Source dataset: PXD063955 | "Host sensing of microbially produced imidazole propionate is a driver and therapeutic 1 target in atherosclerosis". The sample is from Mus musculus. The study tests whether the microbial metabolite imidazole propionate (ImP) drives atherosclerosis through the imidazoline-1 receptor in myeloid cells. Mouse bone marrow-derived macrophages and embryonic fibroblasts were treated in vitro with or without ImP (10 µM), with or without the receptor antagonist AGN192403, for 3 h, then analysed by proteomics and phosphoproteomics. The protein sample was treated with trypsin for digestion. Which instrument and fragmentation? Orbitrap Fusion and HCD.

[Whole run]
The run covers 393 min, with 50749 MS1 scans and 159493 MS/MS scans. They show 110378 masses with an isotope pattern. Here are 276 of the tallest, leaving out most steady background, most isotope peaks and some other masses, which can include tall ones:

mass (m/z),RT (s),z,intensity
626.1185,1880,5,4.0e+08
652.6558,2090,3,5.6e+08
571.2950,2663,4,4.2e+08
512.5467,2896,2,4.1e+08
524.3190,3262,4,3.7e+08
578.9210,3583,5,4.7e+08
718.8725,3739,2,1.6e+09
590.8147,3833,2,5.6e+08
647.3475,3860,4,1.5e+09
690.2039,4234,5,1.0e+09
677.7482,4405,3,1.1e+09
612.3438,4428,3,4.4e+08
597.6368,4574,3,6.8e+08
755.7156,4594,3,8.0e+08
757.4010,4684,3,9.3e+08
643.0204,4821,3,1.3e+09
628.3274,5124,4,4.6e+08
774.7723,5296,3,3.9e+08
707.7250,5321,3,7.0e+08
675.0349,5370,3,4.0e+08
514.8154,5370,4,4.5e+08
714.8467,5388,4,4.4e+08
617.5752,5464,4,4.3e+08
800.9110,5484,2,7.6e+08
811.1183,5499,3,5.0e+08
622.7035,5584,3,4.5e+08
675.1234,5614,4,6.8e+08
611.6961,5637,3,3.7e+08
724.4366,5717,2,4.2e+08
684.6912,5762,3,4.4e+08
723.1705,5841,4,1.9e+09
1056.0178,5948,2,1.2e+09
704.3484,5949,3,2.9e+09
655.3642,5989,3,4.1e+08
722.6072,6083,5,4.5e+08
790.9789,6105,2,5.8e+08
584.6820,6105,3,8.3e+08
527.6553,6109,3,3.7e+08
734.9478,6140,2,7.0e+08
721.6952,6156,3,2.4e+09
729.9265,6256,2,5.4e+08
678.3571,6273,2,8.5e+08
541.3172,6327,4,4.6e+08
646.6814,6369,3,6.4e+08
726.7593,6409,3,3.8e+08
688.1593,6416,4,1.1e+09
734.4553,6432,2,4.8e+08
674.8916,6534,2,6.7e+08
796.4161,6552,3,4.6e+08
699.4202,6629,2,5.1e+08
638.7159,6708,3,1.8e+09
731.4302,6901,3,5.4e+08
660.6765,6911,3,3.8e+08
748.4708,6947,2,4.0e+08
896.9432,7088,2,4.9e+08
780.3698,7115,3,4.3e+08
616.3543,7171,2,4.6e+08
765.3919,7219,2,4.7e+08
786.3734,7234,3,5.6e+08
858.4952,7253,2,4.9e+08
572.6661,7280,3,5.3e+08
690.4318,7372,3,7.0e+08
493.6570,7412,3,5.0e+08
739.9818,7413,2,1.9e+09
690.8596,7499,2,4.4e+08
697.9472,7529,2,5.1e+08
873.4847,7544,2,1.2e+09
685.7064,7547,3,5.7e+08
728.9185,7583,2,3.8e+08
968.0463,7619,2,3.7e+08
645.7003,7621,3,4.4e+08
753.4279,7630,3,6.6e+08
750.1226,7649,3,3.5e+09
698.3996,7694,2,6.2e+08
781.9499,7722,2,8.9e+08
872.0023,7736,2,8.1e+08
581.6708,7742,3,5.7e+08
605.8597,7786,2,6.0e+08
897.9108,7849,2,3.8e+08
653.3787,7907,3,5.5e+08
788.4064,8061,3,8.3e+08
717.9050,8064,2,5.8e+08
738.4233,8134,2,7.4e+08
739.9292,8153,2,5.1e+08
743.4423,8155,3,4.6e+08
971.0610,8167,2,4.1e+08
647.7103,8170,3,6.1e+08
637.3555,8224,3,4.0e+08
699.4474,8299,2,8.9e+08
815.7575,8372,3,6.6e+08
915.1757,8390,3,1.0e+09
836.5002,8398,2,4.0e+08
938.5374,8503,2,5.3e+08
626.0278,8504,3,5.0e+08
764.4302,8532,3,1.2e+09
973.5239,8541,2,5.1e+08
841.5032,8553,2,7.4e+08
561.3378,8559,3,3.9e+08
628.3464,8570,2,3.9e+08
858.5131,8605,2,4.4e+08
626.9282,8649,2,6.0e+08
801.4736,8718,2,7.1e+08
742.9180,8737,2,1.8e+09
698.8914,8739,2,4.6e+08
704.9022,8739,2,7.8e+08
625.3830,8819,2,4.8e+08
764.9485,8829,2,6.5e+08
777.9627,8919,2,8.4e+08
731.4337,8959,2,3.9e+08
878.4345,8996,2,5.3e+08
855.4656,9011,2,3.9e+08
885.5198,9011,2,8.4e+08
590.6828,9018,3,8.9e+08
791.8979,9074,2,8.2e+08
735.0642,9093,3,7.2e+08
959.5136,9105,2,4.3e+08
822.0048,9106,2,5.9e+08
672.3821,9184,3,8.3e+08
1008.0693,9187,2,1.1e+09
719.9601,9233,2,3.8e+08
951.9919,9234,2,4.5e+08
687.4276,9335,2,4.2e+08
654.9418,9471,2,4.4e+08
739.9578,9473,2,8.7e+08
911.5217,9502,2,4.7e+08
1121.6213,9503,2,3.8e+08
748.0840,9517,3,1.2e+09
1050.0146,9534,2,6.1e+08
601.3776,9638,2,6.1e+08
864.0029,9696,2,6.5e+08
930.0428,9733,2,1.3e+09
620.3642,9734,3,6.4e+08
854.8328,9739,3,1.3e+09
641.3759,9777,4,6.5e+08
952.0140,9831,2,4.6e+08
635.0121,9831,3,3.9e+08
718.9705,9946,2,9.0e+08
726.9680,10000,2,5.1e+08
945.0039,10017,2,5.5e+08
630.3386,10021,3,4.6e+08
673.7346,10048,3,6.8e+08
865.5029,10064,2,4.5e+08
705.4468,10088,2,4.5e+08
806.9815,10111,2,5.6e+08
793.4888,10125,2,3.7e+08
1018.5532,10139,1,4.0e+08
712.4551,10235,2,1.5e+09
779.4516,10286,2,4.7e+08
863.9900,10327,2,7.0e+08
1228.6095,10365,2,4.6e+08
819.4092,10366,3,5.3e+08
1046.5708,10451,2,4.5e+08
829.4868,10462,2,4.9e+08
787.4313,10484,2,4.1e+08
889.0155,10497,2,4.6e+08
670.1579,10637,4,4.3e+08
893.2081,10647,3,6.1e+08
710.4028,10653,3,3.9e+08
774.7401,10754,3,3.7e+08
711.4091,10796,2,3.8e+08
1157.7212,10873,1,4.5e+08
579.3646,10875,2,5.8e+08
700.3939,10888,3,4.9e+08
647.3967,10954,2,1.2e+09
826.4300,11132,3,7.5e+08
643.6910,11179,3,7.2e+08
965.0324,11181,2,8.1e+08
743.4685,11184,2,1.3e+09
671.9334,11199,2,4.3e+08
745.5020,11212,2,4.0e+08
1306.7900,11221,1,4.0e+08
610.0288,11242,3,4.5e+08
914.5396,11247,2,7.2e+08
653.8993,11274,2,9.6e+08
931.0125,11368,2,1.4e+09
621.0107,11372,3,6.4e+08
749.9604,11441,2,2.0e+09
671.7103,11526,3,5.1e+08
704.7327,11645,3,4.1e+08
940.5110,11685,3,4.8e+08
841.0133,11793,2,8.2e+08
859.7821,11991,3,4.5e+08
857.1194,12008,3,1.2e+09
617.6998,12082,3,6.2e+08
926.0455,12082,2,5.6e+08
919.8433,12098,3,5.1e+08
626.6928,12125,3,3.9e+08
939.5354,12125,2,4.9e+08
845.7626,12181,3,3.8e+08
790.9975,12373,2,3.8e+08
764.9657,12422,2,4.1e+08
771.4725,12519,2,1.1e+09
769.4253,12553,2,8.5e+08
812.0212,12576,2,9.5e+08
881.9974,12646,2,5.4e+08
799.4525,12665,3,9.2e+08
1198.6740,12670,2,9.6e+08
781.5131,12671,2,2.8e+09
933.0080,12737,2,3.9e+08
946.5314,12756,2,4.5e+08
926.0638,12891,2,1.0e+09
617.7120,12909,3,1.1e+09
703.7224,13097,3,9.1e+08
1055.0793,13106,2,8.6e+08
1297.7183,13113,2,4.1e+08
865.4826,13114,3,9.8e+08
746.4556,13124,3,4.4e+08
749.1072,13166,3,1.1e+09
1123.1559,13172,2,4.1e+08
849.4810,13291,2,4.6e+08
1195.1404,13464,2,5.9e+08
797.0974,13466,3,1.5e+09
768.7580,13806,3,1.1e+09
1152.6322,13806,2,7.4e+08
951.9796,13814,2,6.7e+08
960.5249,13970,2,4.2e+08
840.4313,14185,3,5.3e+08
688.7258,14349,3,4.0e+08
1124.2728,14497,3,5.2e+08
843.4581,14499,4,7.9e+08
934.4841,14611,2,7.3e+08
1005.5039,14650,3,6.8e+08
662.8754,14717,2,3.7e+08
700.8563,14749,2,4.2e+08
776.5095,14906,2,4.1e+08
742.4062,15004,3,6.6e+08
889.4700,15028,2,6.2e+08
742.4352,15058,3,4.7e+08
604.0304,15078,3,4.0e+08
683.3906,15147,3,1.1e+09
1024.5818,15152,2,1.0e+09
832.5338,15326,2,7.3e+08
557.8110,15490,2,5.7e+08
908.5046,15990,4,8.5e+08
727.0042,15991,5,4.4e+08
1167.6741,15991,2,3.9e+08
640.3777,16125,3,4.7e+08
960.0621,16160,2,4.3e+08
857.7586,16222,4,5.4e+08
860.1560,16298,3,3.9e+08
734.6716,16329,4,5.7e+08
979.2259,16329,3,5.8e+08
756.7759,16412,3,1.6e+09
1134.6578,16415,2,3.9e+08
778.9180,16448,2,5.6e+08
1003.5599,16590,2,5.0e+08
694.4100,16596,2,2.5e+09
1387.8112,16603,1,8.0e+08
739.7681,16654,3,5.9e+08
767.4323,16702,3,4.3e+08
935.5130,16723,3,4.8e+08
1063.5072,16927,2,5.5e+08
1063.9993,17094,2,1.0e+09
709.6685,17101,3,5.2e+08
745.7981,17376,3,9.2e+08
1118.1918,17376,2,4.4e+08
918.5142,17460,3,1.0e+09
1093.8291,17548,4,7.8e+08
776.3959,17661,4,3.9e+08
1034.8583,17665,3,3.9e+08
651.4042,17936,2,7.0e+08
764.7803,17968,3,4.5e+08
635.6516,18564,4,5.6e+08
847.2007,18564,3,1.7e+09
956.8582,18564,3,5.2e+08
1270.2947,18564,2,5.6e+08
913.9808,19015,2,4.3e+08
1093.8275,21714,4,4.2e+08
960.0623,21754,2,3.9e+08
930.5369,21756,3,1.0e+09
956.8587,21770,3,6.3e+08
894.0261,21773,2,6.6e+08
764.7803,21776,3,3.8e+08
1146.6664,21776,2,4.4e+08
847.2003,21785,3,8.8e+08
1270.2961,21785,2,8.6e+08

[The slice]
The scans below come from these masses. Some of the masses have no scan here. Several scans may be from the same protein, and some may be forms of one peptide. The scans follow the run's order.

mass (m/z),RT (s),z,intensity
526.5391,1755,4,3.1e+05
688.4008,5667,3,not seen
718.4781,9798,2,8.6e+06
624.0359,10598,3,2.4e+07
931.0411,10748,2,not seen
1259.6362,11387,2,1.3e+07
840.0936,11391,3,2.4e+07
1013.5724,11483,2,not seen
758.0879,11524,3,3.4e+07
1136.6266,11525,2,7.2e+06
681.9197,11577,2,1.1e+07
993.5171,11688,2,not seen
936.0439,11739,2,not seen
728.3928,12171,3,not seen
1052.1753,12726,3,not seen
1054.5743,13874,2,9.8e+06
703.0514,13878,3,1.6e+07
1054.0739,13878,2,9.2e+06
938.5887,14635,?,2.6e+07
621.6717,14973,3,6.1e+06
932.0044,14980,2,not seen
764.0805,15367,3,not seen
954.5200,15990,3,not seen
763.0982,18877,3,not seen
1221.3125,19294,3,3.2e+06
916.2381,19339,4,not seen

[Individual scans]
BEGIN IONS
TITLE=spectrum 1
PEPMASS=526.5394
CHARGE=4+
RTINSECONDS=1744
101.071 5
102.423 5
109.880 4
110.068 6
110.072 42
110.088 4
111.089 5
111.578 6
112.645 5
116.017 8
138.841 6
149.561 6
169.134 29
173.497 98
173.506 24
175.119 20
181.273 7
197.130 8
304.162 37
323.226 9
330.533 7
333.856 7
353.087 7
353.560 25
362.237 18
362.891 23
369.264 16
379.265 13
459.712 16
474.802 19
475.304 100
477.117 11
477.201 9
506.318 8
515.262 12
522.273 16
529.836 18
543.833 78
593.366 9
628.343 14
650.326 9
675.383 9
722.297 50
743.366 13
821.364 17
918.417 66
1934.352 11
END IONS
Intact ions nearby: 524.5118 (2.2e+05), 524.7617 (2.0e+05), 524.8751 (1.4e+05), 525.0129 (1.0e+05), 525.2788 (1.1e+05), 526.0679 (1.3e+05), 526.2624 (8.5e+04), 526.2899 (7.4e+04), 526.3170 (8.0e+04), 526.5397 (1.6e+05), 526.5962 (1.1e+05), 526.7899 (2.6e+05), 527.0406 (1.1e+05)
Top hit: [TMTpro]-K[TMTpro]PDHVPVSSEDER [99%]
Source protein: Ubiquitin-like modifier-activating enzyme 6 (Uba6, Q8C7R4)
Fragment annotation:
immonium H: 110.07
internal VP-CO: 169.13
y1: 175.12
internal VP: 197.13
y2: 304.16
b4^3: 362.89
b1^2: 369.26
y8^2: 459.71
b3^2: 475.30
b4^2: 543.83
b5^2: 593.37
y6: 722.30
y7: 821.36
y8: 918.42

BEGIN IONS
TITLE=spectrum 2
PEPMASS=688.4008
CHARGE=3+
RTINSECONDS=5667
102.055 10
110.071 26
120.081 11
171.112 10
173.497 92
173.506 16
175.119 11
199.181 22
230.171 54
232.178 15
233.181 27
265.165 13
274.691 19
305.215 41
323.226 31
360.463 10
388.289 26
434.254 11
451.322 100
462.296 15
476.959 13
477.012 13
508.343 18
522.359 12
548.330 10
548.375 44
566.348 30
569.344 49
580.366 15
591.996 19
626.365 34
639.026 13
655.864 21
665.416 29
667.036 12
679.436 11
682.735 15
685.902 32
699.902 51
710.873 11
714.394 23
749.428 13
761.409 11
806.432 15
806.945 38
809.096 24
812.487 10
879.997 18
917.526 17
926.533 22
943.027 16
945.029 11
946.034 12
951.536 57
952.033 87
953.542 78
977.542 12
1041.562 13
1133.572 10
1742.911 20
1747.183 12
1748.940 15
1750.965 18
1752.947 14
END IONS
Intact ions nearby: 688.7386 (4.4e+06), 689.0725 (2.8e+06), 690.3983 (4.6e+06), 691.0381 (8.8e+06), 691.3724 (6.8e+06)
Top hit: [TMTpro]-GK[TMTpro]EVDNFVDK[TMTpro] [99%]
Source protein: Coatomer subunit delta (Arcn1, Q5XJY5)
Fragment annotation:
immonium E: 102.06
immonium F: 120.08
whole tag: 305.22
y1: 451.32
b3^2: 462.30
y2-H2O: 548.33
y2: 566.35
b5^2: 569.34
b6^2: 626.37
y3: 665.42
prec-NH3^3: 682.74
b7^2: 699.90
b8^2: 749.43
b9^2: 806.95
y4: 812.49
y5: 926.53
y6: 1041.56

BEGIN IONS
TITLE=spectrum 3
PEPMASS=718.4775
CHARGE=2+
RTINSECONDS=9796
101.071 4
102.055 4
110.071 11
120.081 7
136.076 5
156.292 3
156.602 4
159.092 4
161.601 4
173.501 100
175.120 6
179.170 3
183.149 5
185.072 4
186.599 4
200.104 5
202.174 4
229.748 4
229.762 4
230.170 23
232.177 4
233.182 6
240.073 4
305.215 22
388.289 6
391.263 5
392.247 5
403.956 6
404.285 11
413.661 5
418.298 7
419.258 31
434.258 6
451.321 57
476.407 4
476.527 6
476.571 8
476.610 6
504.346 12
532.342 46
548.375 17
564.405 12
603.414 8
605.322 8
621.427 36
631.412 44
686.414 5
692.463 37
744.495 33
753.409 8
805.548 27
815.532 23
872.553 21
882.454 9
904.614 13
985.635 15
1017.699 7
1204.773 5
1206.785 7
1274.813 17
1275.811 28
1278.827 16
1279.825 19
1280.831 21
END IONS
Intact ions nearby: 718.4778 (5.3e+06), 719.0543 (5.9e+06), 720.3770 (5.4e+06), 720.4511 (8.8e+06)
Top hit: [TMTpro]-NLVLAGIK[TMTpro] [99%]
Source protein: Ubiquitin-like modifier-activating enzyme 6 (Uba6, Q8C7R4)
Fragment annotation:
whole tag: 305.22
a1: 391.26
b1: 419.26
y1: 451.32
a2: 504.35
b2: 532.34
y2: 564.41
a3: 603.41
y3: 621.43
b3: 631.41
y4: 692.46
b4: 744.50
y5: 805.55
b5: 815.53
b6: 872.55
y6: 904.61
b7: 985.64
y7: 1017.70

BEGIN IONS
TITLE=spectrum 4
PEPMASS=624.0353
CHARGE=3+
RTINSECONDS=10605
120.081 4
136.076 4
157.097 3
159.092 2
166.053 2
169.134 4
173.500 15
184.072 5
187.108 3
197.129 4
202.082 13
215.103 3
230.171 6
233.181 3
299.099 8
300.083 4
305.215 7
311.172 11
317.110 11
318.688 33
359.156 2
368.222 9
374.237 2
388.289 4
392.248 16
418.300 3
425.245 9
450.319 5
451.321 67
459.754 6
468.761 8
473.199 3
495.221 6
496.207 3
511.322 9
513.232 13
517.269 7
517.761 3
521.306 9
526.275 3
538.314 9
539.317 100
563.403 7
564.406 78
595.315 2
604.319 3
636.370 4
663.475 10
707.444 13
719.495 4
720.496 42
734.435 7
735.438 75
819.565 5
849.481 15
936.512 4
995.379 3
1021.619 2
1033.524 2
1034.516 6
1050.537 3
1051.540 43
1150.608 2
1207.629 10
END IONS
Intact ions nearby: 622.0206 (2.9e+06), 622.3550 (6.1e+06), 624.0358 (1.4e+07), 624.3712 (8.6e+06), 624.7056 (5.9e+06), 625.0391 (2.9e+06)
Top hit: [TMTpro]-SFPVNSDVGVLK[TMTpro] [99%]
Source protein: Coatomer subunit delta (Arcn1, Q5XJY5)
Fragment annotation:
immonium F: 120.08
internal VG: 157.10
internal PV-CO: 169.13
internal NS-H2O: 184.07
internal DV-CO: 187.11
internal PV: 197.13
internal NS: 202.08
internal DV: 215.10
internal NSD-H2O: 299.10
whole tag: 305.22
internal PVN: 311.17
internal NSD: 317.11
internal SDVG: 359.16
b1: 392.25
y1: 451.32
internal PVNSD: 513.23
b2-H2O: 521.31
b2: 539.32
y2: 564.41
b3: 636.37
y3: 663.48
a4: 707.44
y4: 720.50
b4: 735.44
y5: 819.57
b5: 849.48
b6: 936.51
y7: 1021.62
b7-H2O: 1033.52
b7-NH3: 1034.52
b7: 1051.54
b8: 1150.61
b9: 1207.63

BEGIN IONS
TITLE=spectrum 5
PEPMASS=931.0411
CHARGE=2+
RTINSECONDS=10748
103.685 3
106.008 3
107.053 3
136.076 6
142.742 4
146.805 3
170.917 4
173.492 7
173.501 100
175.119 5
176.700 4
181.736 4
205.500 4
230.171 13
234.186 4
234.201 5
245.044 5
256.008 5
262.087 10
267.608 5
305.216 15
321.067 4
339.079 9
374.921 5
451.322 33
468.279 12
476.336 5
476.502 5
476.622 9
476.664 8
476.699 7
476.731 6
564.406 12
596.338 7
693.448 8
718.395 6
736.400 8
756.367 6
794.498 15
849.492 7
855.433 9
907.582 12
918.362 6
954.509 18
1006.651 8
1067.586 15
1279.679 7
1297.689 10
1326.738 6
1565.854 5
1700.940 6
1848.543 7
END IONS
Top hit: [TMTpro]-YQC[Carbamidomethyl]VVLTEIK[TMTpro] [99%]
Source protein: Ubiquitin-like modifier-activating enzyme 6 (Uba6, Q8C7R4)
Fragment annotation:
immonium Y: 136.08
whole tag: 305.22
y1: 451.32
b1: 468.28
y2: 564.41
b2: 596.34
y3: 693.45
b3: 756.37
y4: 794.50
b4: 855.43
y5: 907.58
b5: 954.51
y6: 1006.65
b6: 1067.59
b8-H2O: 1279.68
b8: 1297.69

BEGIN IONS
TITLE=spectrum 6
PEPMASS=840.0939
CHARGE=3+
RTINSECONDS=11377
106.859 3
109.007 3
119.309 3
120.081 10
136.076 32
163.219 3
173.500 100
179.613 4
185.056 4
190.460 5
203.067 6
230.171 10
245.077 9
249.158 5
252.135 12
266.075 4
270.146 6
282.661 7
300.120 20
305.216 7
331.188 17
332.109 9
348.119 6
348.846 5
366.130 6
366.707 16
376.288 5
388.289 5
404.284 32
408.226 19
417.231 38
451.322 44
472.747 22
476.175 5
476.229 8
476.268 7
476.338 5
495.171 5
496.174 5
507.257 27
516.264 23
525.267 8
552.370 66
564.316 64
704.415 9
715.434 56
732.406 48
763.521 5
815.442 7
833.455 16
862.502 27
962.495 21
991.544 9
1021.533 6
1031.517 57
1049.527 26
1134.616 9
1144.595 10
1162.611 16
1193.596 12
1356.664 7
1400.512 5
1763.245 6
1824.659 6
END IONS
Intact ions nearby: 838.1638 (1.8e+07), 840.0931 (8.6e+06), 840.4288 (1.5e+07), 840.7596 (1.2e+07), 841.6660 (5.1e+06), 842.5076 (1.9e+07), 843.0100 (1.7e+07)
Top hit: [TMTpro]-VC[Carbamidomethyl]PATESIYSDEFYTK[TMTpro] [99%]
Source protein: Ubiquitin-like modifier-activating enzyme 6 (Uba6, Q8C7R4)
Fragment annotation:
immonium F: 120.08
immonium Y: 136.08
internal SD-H2O: 185.06
internal SD: 203.07
internal DE: 245.08
internal PAT-H2O: 252.14
internal PAT: 270.15
whole tag: 305.22
internal SDE: 332.11
internal YSD-H2O: 348.12
internal YSD: 366.13
a1: 376.29
b1: 404.28
y1: 451.32
internal YSDE: 495.17
y2: 552.37
b2: 564.32
a4: 704.42
y3: 715.43
b4: 732.41
b5-H2O: 815.44
b5: 833.46
y4: 862.50
b6: 962.50
y5: 991.54
a7: 1021.53
b7-H2O: 1031.52
b7: 1049.53
a8: 1134.62
b8-H2O: 1144.60
b8: 1162.61
y7: 1193.60
y8: 1356.66

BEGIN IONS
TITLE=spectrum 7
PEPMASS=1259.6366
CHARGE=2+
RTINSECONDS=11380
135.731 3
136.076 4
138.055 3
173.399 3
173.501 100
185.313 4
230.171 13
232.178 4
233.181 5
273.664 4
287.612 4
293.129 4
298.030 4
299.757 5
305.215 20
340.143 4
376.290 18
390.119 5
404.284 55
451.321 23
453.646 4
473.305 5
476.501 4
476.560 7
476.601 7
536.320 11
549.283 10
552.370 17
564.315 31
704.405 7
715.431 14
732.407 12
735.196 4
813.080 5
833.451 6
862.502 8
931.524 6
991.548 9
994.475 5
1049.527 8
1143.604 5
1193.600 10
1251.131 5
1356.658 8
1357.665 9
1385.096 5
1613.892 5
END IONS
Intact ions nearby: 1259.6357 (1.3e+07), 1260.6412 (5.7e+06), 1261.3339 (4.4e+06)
Same neutral mass as scan 6, at another charge and at about the same time. Shared peaks include that scan's b7, y1, y2, y3, y4, y5, y7 and y8.
Top hit: [TMTpro]-VC[Carbamidomethyl]PATESIYSDEFYTK[TMTpro] [99%]
Source protein: Ubiquitin-like modifier-activating enzyme 6 (Uba6, Q8C7R4)
Fragment annotation:
immonium Y: 136.08
whole tag: 305.22
a1: 376.29
b1: 404.28
y1: 451.32
a2: 536.32
y2: 552.37
b2: 564.32
y3: 715.43
b4: 732.41
b5: 833.45
y4: 862.50
y5: 991.55
b7: 1049.53
y7: 1193.60
prec-NH3^2: 1251.13
y8: 1356.66
y8 isotope: 1357.67

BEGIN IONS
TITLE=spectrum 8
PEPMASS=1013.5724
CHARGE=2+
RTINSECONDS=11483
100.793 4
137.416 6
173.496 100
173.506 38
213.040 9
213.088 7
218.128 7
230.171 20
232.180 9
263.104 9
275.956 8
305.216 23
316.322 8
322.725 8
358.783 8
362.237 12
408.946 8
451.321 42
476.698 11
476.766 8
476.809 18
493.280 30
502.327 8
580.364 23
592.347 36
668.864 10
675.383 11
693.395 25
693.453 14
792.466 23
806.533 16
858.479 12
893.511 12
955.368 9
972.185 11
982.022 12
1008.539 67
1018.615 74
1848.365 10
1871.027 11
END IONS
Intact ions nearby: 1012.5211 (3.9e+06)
Top hit: [TMTpro]-GMVTVTDPDLIEK[TMTpro] [99%]
Source protein: Ubiquitin-like modifier-activating enzyme 6 (Uba6, Q8C7R4)
Fragment annotation:
internal DP: 213.09
whole tag: 305.22
b1: 362.24
y1: 451.32
b2: 493.28
y2: 580.36
b3: 592.35
b4-H2O: 675.38
b4: 693.40
y3: 693.45
b5: 792.47
y4: 806.53
b6: 893.51
b7: 1008.54
y6: 1018.62

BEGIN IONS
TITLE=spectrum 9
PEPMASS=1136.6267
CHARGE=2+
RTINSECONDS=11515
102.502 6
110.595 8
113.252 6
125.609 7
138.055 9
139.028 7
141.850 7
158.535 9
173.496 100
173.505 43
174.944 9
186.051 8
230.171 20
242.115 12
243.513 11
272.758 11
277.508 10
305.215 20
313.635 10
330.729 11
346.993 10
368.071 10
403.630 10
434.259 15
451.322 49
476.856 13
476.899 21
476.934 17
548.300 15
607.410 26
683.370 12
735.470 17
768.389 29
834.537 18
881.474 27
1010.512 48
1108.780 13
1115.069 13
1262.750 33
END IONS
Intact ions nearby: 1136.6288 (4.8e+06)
Top hit: [TMTpro]-ENYGIEPTMVVQGVK[TMTpro] [99%]
Source protein: Ubiquitin-like modifier-activating enzyme 6 (Uba6, Q8C7R4)
Fragment annotation:
whole tag: 305.22
b1: 434.26
y1: 451.32
b2: 548.30
y3: 607.41
a3: 683.37
y4: 735.47
b4: 768.39
y5: 834.54
b5: 881.47
b6: 1010.51
y9: 1262.75

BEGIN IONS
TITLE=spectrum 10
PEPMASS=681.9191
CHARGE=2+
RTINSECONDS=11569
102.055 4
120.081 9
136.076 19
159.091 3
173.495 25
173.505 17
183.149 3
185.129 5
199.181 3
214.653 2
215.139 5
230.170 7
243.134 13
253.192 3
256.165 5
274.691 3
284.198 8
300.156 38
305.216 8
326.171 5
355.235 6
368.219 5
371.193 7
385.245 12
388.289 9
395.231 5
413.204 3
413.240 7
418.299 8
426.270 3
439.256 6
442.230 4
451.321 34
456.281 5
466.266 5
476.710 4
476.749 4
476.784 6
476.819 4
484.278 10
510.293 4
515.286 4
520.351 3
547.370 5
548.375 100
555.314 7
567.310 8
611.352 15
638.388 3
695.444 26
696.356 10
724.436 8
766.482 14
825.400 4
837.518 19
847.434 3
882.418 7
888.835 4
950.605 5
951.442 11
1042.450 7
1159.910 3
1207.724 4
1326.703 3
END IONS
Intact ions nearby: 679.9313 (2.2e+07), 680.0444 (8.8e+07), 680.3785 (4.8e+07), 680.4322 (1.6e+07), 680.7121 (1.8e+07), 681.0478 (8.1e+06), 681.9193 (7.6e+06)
Top hit: IEGLLAAFPK[TMTpro] [99%]
Source protein: Coatomer subunit delta (Arcn1, Q5XJY5)
Fragment annotation:
immonium E: 102.06
immonium F: 120.08
internal LA: 185.13
a2: 215.14
b2: 243.13
internal LAA: 256.17
internal GLL: 284.20
b3: 300.16
whole tag: 305.22
internal GLLA: 355.24
a4: 385.25
b4-H2O: 395.23
b4: 413.24
y1: 451.32
y2: 548.38
y3: 695.44
y4: 766.48
y5: 837.52
y6: 950.61

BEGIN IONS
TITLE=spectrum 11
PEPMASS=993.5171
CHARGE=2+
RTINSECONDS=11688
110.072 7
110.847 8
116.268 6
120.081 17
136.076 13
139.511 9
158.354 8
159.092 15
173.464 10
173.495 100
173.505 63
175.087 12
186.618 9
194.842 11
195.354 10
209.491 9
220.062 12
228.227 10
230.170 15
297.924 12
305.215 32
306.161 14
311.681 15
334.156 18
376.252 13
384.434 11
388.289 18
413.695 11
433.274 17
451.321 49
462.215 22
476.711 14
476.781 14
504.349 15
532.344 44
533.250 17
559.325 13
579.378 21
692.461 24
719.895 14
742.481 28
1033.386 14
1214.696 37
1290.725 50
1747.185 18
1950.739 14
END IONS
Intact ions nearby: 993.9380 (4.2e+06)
Top hit: FWQAYPSAEDVLQK[TMTpro] [99%]
Source protein: Ubiquitin-like modifier-activating enzyme 6 (Uba6, Q8C7R4)
Fragment annotation:
immonium F: 120.08
immonium Y: 136.08
immonium W: 159.09
whole tag: 305.22
a2: 306.16
b2: 334.16
y1: 451.32
b3: 462.22
b4: 533.25
y2: 579.38
y3: 692.46
y9: 1290.73

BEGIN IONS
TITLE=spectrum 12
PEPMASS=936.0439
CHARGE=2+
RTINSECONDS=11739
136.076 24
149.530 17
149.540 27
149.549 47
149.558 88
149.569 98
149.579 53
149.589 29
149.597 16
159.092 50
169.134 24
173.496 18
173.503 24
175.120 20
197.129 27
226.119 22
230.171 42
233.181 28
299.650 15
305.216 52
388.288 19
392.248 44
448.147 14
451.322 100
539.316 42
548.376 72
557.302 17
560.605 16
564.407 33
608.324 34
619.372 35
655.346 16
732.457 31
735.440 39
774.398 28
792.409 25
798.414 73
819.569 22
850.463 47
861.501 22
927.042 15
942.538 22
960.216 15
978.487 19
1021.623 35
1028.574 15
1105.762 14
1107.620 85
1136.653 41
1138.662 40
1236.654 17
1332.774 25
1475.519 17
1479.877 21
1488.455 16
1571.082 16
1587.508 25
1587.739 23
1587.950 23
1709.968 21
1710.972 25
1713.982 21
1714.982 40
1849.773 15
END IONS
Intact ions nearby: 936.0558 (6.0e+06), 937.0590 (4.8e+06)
Against scan 4, the neutral mass is about 0.99 Da heavier. Shared peaks include scan 4's b1, b2, b4, y1, y2, y5 and y7. Moved by the same mass: that scan's b5 to 850.46.
Top hit: [TMTpro]-SFPVN[Deamidated]SDVGVLK[TMTpro] [99%]
Source protein: Coatomer subunit delta (Arcn1, Q5XJY5)
Fragment annotation:
whole tag: 305.22
b1: 392.25
y1: 451.32
b2: 539.32
y2: 564.41
b4: 735.44
y5: 819.57
b5: 850.46
prec-H2O^2: 927.04
y7: 1021.62
y8: 1136.65
y10: 1332.77

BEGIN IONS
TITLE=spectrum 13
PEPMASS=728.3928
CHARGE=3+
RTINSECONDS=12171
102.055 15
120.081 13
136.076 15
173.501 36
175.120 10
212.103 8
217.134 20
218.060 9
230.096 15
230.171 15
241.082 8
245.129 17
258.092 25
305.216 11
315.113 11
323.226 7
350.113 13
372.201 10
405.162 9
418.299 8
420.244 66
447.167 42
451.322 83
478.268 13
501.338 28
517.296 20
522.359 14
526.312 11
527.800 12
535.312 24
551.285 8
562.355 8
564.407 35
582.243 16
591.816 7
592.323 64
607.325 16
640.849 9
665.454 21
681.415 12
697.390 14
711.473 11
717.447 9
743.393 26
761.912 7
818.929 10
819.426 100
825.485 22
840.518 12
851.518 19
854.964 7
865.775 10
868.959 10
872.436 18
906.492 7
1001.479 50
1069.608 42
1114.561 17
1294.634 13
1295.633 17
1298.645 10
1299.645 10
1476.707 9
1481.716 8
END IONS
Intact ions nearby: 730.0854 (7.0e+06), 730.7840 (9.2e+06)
Top hit: [TMTpro]-DPPEEEIPFC[Carbamidomethyl]TLK[TMTpro] [99%]
Source protein: Ubiquitin-like modifier-activating enzyme 6 (Uba6, Q8C7R4)
Fragment annotation:
immonium E: 102.06
immonium F: 120.08
whole tag: 305.22
internal PFC[Carbamidomethyl]: 405.16
b1: 420.24
y1: 451.32
y5-NH3^2: 478.27
b2: 517.30
y6^2: 535.31
y2: 564.41
internal PPEEE: 582.24
y3: 665.45
b4: 743.39
y4: 825.49
b5: 872.44
b6: 1001.48
y6: 1069.61
b7: 1114.56

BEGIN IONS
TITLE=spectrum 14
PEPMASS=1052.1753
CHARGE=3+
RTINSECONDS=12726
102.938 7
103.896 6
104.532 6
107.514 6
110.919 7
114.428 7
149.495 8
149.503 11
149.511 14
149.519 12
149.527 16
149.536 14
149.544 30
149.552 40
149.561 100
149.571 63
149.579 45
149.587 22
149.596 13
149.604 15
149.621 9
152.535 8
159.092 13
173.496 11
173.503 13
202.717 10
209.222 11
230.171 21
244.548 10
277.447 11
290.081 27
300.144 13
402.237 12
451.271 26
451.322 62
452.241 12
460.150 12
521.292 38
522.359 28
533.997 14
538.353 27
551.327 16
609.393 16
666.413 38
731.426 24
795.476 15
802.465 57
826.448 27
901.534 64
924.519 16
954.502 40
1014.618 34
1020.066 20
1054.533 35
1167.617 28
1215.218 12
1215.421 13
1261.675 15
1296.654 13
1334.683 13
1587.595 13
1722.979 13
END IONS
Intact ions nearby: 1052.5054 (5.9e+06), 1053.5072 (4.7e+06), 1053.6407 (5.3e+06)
Top hit: [TMTpro]-SEPLAVLSC[Carbamidomethyl]EEASC[Carbamidomethyl]SSWGAC[Carbamidomethyl]GASK[TMTpro] with an M+3 precursor [99%]
Source protein: Ubiquitin-like modifier-activating enzyme 6 (Uba6, Q8C7R4)
Fragment annotation:
immonium W: 159.09
y1: 451.32
b2: 521.29
y2: 538.35
y3: 609.39
y4: 666.41
b4: 731.43
b5: 802.47
y5: 826.45
b6: 901.53
y7: 954.50
b7: 1014.62
b9: 1261.68

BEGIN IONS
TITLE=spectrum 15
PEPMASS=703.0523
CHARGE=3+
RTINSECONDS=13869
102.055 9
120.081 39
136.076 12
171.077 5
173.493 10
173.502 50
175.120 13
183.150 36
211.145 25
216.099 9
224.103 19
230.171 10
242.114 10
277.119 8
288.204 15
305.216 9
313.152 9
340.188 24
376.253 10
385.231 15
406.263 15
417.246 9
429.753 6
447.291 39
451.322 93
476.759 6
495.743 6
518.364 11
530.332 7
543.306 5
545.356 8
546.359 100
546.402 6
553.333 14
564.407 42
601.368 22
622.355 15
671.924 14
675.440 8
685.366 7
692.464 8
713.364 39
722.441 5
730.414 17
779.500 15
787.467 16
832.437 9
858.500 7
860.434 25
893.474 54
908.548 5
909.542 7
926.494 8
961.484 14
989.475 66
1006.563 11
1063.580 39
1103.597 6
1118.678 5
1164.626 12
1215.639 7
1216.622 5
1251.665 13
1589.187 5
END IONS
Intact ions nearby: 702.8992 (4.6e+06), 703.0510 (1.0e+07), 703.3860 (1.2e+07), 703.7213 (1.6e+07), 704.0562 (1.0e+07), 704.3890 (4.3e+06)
Top hit: [TMTpro]-TFC[Carbamidomethyl]FEPLESQIK[TMTpro] [99%]
Source protein: Ubiquitin-like modifier-activating enzyme 6 (Uba6, Q8C7R4)
Fragment annotation:
immonium E: 102.06
immonium F: 120.08
whole tag: 305.22
internal EPL: 340.19
b1: 406.26
y1: 451.32
b2: 553.33
y2: 564.41
y3-NH3: 675.44
a3: 685.37
y3: 692.46
b3: 713.36
y4: 779.50
a4: 832.44
b4: 860.43
y5: 908.55
a5: 961.48
b5: 989.48
y7: 1118.68
Probable second peptide in the scan: [TMTpro]-AAVPSGASTGIYEALELR (3+), giving y1 175.12, y2 288.20, y3 417.25, b2 447.29, y4 530.33, b3 546.36, y5 601.37, y6 730.41, b6 787.47, b7 858.50, y7 893.47, y8 1006.56, y9 1063.58, y10 1164.63, y11 1251.67

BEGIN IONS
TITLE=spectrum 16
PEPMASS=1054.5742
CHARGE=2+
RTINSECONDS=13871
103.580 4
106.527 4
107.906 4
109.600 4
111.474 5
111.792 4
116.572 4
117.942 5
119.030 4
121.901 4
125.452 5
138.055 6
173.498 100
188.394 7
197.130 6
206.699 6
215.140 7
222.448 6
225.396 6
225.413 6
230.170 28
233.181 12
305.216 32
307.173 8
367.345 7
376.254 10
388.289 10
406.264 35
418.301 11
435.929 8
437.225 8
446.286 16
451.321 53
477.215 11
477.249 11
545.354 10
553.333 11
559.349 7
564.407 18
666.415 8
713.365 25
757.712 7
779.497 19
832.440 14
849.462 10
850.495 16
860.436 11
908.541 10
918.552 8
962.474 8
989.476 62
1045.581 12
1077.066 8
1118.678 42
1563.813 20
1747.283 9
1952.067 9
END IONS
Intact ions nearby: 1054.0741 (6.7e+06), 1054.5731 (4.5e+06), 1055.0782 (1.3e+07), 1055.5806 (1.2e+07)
Top hit: [TMTpro]-TFC[Carbamidomethyl]FEPLESQIK[TMTpro] with an M+1 precursor [99%]
Source protein: Ubiquitin-like modifier-activating enzyme 6 (Uba6, Q8C7R4)
Fragment annotation:
whole tag: 305.22
b1: 406.26
y1: 451.32
b2: 553.33
y2: 564.41
b3: 713.37
y4: 779.50
a4: 832.44
b4: 860.44
y5: 908.54
b5: 989.48
y7: 1118.68

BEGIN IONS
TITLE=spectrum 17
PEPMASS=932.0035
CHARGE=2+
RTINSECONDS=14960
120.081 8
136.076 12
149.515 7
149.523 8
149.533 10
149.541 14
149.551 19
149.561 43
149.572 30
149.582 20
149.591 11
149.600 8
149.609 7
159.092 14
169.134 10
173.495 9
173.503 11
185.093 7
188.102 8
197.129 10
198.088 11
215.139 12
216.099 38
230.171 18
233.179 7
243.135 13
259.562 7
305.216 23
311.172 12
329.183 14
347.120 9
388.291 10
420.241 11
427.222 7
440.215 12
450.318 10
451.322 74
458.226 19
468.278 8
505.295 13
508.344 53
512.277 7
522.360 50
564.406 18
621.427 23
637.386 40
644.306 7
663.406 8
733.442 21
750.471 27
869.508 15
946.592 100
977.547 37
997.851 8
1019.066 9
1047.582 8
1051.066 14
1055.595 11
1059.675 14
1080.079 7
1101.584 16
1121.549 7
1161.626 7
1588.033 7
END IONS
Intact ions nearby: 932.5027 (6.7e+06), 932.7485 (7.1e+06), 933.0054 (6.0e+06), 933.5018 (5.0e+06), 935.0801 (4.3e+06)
Top hit: NTLEWC[Carbamidomethyl]LPVIDAK[TMTpro] [99%]
Source protein: Coatomer subunit delta (Arcn1, Q5XJY5)
Fragment annotation:
immonium W: 159.09
internal PV-CO: 169.13
a2: 188.10
internal PV: 197.13
b2-H2O: 198.09
internal TL: 215.14
b2: 216.10
internal LE: 243.14
whole tag: 305.22
b3-H2O: 311.17
b3: 329.18
internal WC[Carbamidomethyl]: 347.12
b4-H2O: 440.22
y1: 451.32
b4: 458.23
y2: 522.36
y3: 637.39
b5: 644.31
y4-NH3: 733.44
y4: 750.47
y6: 946.59
y7: 1059.68

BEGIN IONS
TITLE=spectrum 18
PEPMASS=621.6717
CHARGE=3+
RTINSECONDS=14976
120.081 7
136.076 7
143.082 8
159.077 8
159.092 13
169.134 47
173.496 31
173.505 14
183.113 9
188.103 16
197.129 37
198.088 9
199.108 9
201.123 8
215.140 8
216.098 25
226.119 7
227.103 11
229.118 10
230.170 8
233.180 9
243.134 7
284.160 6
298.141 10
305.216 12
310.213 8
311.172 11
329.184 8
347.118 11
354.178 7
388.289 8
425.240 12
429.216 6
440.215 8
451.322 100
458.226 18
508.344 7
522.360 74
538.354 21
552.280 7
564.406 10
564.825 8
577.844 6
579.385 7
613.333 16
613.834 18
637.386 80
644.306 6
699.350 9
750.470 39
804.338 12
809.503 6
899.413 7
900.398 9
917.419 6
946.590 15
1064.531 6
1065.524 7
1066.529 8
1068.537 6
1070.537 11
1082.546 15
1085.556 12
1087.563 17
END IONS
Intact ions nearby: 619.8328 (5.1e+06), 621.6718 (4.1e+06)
Same neutral mass as scan 17, at another charge and at about the same time. Shared peaks include that scan's b3, b4, b5, y1, y2, y3, y4 and y6.
Top hit: NTLEWC[Carbamidomethyl]LPVIDAK[TMTpro] [99%]
Source protein: Coatomer subunit delta (Arcn1, Q5XJY5)
Fragment annotation:
immonium W: 159.09
internal PV-CO: 169.13
a2: 188.10
internal PV: 197.13
b2-H2O: 198.09
internal ID-CO: 201.12
internal TL: 215.14
b2: 216.10
internal ID: 229.12
internal LE: 243.13
whole tag: 305.22
internal LPV: 310.21
b3-H2O: 311.17
b3: 329.18
internal WC[Carbamidomethyl]: 347.12
internal PVID: 425.24
internal LEW: 429.22
b4-H2O: 440.22
y1: 451.32
b4: 458.23
y2: 522.36
y3: 637.39
b5: 644.31
y4: 750.47
b6: 804.34
b7-H2O: 899.41
b7-NH3: 900.40
b7: 917.42
y6: 946.59

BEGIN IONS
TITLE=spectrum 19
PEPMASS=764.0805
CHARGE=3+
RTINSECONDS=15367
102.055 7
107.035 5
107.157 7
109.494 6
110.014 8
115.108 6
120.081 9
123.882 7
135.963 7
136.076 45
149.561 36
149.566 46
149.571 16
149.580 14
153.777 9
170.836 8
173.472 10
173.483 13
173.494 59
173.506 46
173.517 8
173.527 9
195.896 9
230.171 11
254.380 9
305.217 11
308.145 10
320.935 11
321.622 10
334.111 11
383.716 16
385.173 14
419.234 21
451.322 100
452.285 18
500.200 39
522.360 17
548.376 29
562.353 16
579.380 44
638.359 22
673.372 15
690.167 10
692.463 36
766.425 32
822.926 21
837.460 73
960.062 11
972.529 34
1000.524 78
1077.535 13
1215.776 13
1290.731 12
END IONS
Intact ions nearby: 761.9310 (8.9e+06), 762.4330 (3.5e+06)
Compared with scan 11, this peptide measures about 304.20 Da heavier. The peaks in common include that scan's y1, y2, y3 and y9. Moved by the same mass: scan 11's b2 to 638.36, b3 to 766.43, b4 to 837.46.
Top hit: [TMTpro]-FWQAYPSAEDVLQK[TMTpro] [99%]
Source protein: Ubiquitin-like modifier-activating enzyme 6 (Uba6, Q8C7R4)
Fragment annotation:
immonium E: 102.06
immonium F: 120.08
immonium Y: 136.08
whole tag: 305.22
internal PSAE: 385.17
y1: 451.32
b1: 452.29
internal PSAED: 500.20
y2-NH3: 562.35
y2: 579.38
b2: 638.36
y3: 692.46
b3: 766.43
b4: 837.46
a5: 972.53
b5: 1000.52
y9: 1290.73

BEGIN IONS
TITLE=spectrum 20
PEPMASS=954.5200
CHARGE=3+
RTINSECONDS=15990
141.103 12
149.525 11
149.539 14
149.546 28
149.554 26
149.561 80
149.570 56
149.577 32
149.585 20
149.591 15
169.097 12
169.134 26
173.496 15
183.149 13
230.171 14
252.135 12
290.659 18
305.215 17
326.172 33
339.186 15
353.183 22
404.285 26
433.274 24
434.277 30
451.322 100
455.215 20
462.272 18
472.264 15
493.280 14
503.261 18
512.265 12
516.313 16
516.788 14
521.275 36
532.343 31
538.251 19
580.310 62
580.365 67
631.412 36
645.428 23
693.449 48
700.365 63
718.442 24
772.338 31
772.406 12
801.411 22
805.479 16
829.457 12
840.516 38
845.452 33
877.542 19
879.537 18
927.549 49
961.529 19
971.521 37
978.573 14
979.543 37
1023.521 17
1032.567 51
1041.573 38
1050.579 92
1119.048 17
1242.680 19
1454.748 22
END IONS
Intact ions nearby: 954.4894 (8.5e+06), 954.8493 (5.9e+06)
Top hit: [TMTpro]-VQVSSSSAPLDETTDLSFLEK[TMTpro] [90%]
Source protein: Ubiquitin-like modifier-activating enzyme 6 (Uba6, Q8C7R4)
Fragment annotation:
whole tag: 305.22
internal PLD: 326.17
b1: 404.29
y1: 451.32
internal PLDE: 455.22
b2: 532.34
y2: 580.37
b3: 631.41
y3: 693.45
b4: 718.44
y11^2: 801.41
b5: 805.48
y4: 840.52
y5: 927.55
b7-H2O: 961.53
b7: 979.54
b8-H2O: 1032.57
b8: 1050.58

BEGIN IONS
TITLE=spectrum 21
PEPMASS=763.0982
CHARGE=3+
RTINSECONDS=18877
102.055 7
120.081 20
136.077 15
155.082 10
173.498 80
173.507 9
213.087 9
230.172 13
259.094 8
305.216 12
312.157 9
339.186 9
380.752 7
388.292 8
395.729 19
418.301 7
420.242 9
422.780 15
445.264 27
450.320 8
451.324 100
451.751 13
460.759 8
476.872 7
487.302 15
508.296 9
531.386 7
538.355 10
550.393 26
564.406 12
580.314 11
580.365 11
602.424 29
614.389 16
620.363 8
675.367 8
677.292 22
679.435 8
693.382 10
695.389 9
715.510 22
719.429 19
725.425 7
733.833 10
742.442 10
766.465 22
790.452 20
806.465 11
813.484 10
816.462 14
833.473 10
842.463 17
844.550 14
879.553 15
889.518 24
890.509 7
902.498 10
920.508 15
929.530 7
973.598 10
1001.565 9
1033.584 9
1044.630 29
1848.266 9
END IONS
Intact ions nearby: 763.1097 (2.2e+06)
Top hit: [TMTpro]-DLSVNSLM[Oxidation]DILSEVK[TMTpro] [99%]
Source protein: Ubiquitin-like modifier-activating enzyme 6 (Uba6, Q8C7R4)
Fragment annotation:
immonium E: 102.06
whole tag: 305.22
b1: 420.24
y1: 451.32
y2: 550.39
b3: 620.36
y3: 679.44
b4: 719.43
y4: 766.47
b5: 833.47
y5: 879.55
b6-H2O: 902.50
b6: 920.51
b7: 1033.58

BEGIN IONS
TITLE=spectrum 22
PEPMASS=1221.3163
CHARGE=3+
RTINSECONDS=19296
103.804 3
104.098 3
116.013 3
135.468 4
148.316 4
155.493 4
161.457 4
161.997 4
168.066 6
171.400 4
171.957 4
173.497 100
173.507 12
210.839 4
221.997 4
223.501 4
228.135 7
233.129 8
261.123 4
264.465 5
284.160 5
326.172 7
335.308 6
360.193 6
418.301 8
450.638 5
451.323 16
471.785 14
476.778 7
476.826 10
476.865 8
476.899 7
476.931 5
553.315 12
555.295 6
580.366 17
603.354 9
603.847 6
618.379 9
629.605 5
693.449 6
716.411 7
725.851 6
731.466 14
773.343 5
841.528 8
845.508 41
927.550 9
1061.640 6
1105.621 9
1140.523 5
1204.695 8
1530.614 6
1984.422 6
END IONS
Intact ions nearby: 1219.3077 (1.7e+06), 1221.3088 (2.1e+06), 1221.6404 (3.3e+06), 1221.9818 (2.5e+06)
Compared with scan 20, this peptide measures about 800.39 Da heavier. Recurring here: scan 20's y1, y2, y3 and y5. Shifted by that mass: that scan's b1 to 1204.70 (b8 here).
Top hit: [TMTpro]-IAELNPYVQVSSSSAPLDETTDLSFLEK[TMTpro] [90%]
Source protein: Ubiquitin-like modifier-activating enzyme 6 (Uba6, Q8C7R4)
Fragment annotation:
internal PLD: 326.17
internal PYV: 360.19
b1: 418.30
y1: 451.32
y2: 580.37
b3: 618.38
y3: 693.45
b4: 731.47
b5: 845.51
y5: 927.55
b7: 1105.62
b8: 1204.70

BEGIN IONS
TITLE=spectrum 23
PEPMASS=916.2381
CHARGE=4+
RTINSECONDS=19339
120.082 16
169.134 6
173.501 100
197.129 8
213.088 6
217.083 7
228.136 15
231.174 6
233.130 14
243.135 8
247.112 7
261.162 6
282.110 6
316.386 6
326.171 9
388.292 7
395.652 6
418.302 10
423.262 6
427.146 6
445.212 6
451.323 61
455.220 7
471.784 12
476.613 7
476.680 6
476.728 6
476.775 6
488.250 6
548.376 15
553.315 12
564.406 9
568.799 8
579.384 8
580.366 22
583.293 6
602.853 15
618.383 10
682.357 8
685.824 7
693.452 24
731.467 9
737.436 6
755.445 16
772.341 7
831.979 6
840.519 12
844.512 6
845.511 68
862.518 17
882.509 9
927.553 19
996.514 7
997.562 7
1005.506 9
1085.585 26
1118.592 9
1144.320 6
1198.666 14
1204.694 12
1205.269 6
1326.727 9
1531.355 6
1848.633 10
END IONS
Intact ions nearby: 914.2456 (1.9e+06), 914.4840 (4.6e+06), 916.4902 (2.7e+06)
The same neutral mass as scan 22, in a different charge state. Shared peaks include that scan's b3, b4, b5, b8, y1, y2, y3 and y5.
Top hit: [TMTpro]-IAELNPYVQVSSSSAPLDETTDLSFLEK[TMTpro] [90%]
Source protein: Ubiquitin-like modifier-activating enzyme 6 (Uba6, Q8C7R4)
Fragment annotation:
immonium F: 120.08
internal PLD: 326.17
b1: 418.30
y1: 451.32
internal PLDE: 455.22
internal LNPY: 488.25
y2: 580.37
b3: 618.38
y3: 693.45
b4: 731.47
y4: 840.52
b5: 845.51
y5: 927.55
b8: 1204.69

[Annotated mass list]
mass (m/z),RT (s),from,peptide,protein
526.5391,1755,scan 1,[TMTpro]-K[TMTpro]PDHVPVSSEDER,Uba6
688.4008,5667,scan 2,[TMTpro]-GK[TMTpro]EVDNFVDK[TMTpro],Arcn1
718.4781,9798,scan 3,[TMTpro]-NLVLAGIK[TMTpro],Uba6
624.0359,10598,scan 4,[TMTpro]-SFPVNSDVGVLK[TMTpro],Arcn1
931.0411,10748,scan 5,[TMTpro]-YQC[Carbamidomethyl]VVLTEIK[TMTpro],Uba6
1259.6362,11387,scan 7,[TMTpro]-VC[Carbamidomethyl]PATESIYSDEFYTK[TMTpro],Uba6
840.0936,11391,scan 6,[TMTpro]-VC[Carbamidomethyl]PATESIYSDEFYTK[TMTpro],Uba6
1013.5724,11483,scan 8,[TMTpro]-GMVTVTDPDLIEK[TMTpro],Uba6
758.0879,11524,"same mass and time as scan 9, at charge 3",[TMTpro]-ENYGIEPTMVVQGVK[TMTpro],Uba6
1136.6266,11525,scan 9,[TMTpro]-ENYGIEPTMVVQGVK[TMTpro],Uba6
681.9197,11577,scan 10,IEGLLAAFPK[TMTpro],Arcn1
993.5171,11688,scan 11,FWQAYPSAEDVLQK[TMTpro],Uba6
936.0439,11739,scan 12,[TMTpro]-SFPVN[Deamidated]SDVGVLK[TMTpro],Arcn1
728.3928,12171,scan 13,[TMTpro]-DPPEEEIPFC[Carbamidomethyl]TLK[TMTpro],Uba6
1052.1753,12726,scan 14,[TMTpro]-SEPLAVLSC[Carbamidomethyl]EEASC[Carbamidomethyl]SSWGAC[Carbamidomethyl]GASK[TMTpro] with an M+3 precursor,Uba6
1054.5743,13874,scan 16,[TMTpro]-TFC[Carbamidomethyl]FEPLESQIK[TMTpro] with an M+1 precursor,Uba6
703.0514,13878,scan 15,[TMTpro]-TFC[Carbamidomethyl]FEPLESQIK[TMTpro],Uba6
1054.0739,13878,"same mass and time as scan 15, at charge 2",[TMTpro]-TFC[Carbamidomethyl]FEPLESQIK[TMTpro],Uba6
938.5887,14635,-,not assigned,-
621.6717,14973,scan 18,NTLEWC[Carbamidomethyl]LPVIDAK[TMTpro],Arcn1
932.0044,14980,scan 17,NTLEWC[Carbamidomethyl]LPVIDAK[TMTpro],Arcn1
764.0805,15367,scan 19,[TMTpro]-FWQAYPSAEDVLQK[TMTpro],Uba6
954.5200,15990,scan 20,[TMTpro]-VQVSSSSAPLDETTDLSFLEK[TMTpro],Uba6
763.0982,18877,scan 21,[TMTpro]-DLSVNSLM[Oxidation]DILSEVK[TMTpro],Uba6
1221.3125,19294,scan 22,[TMTpro]-IAELNPYVQVSSSSAPLDETTDLSFLEK[TMTpro],Uba6
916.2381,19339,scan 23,[TMTpro]-IAELNPYVQVSSSSAPLDETTDLSFLEK[TMTpro],Uba6

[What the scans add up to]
- Scans 1, 3, 5, 6, 7, 8, 9, 11, 13, 14, 15, 16, 19, 20, 21, 22 and 23: 13 peptides of Ubiquitin-like modifier-activating enzyme 6 (Uba6, Q8C7R4). These scans cover residues 4-27, 79-86, 126-163, 296-307, 491-503, 545-560, 616-628, 659-672, 777-791, 810-822 and 977-991 of its 1053 residues.
- Scans 2, 4, 10, 12, 17 and 18: 4 peptides of Coatomer subunit delta (Arcn1, Q5XJY5). These scans cover residues 29-38, 232-241, 352-363 and 436-448 of its 511 residues.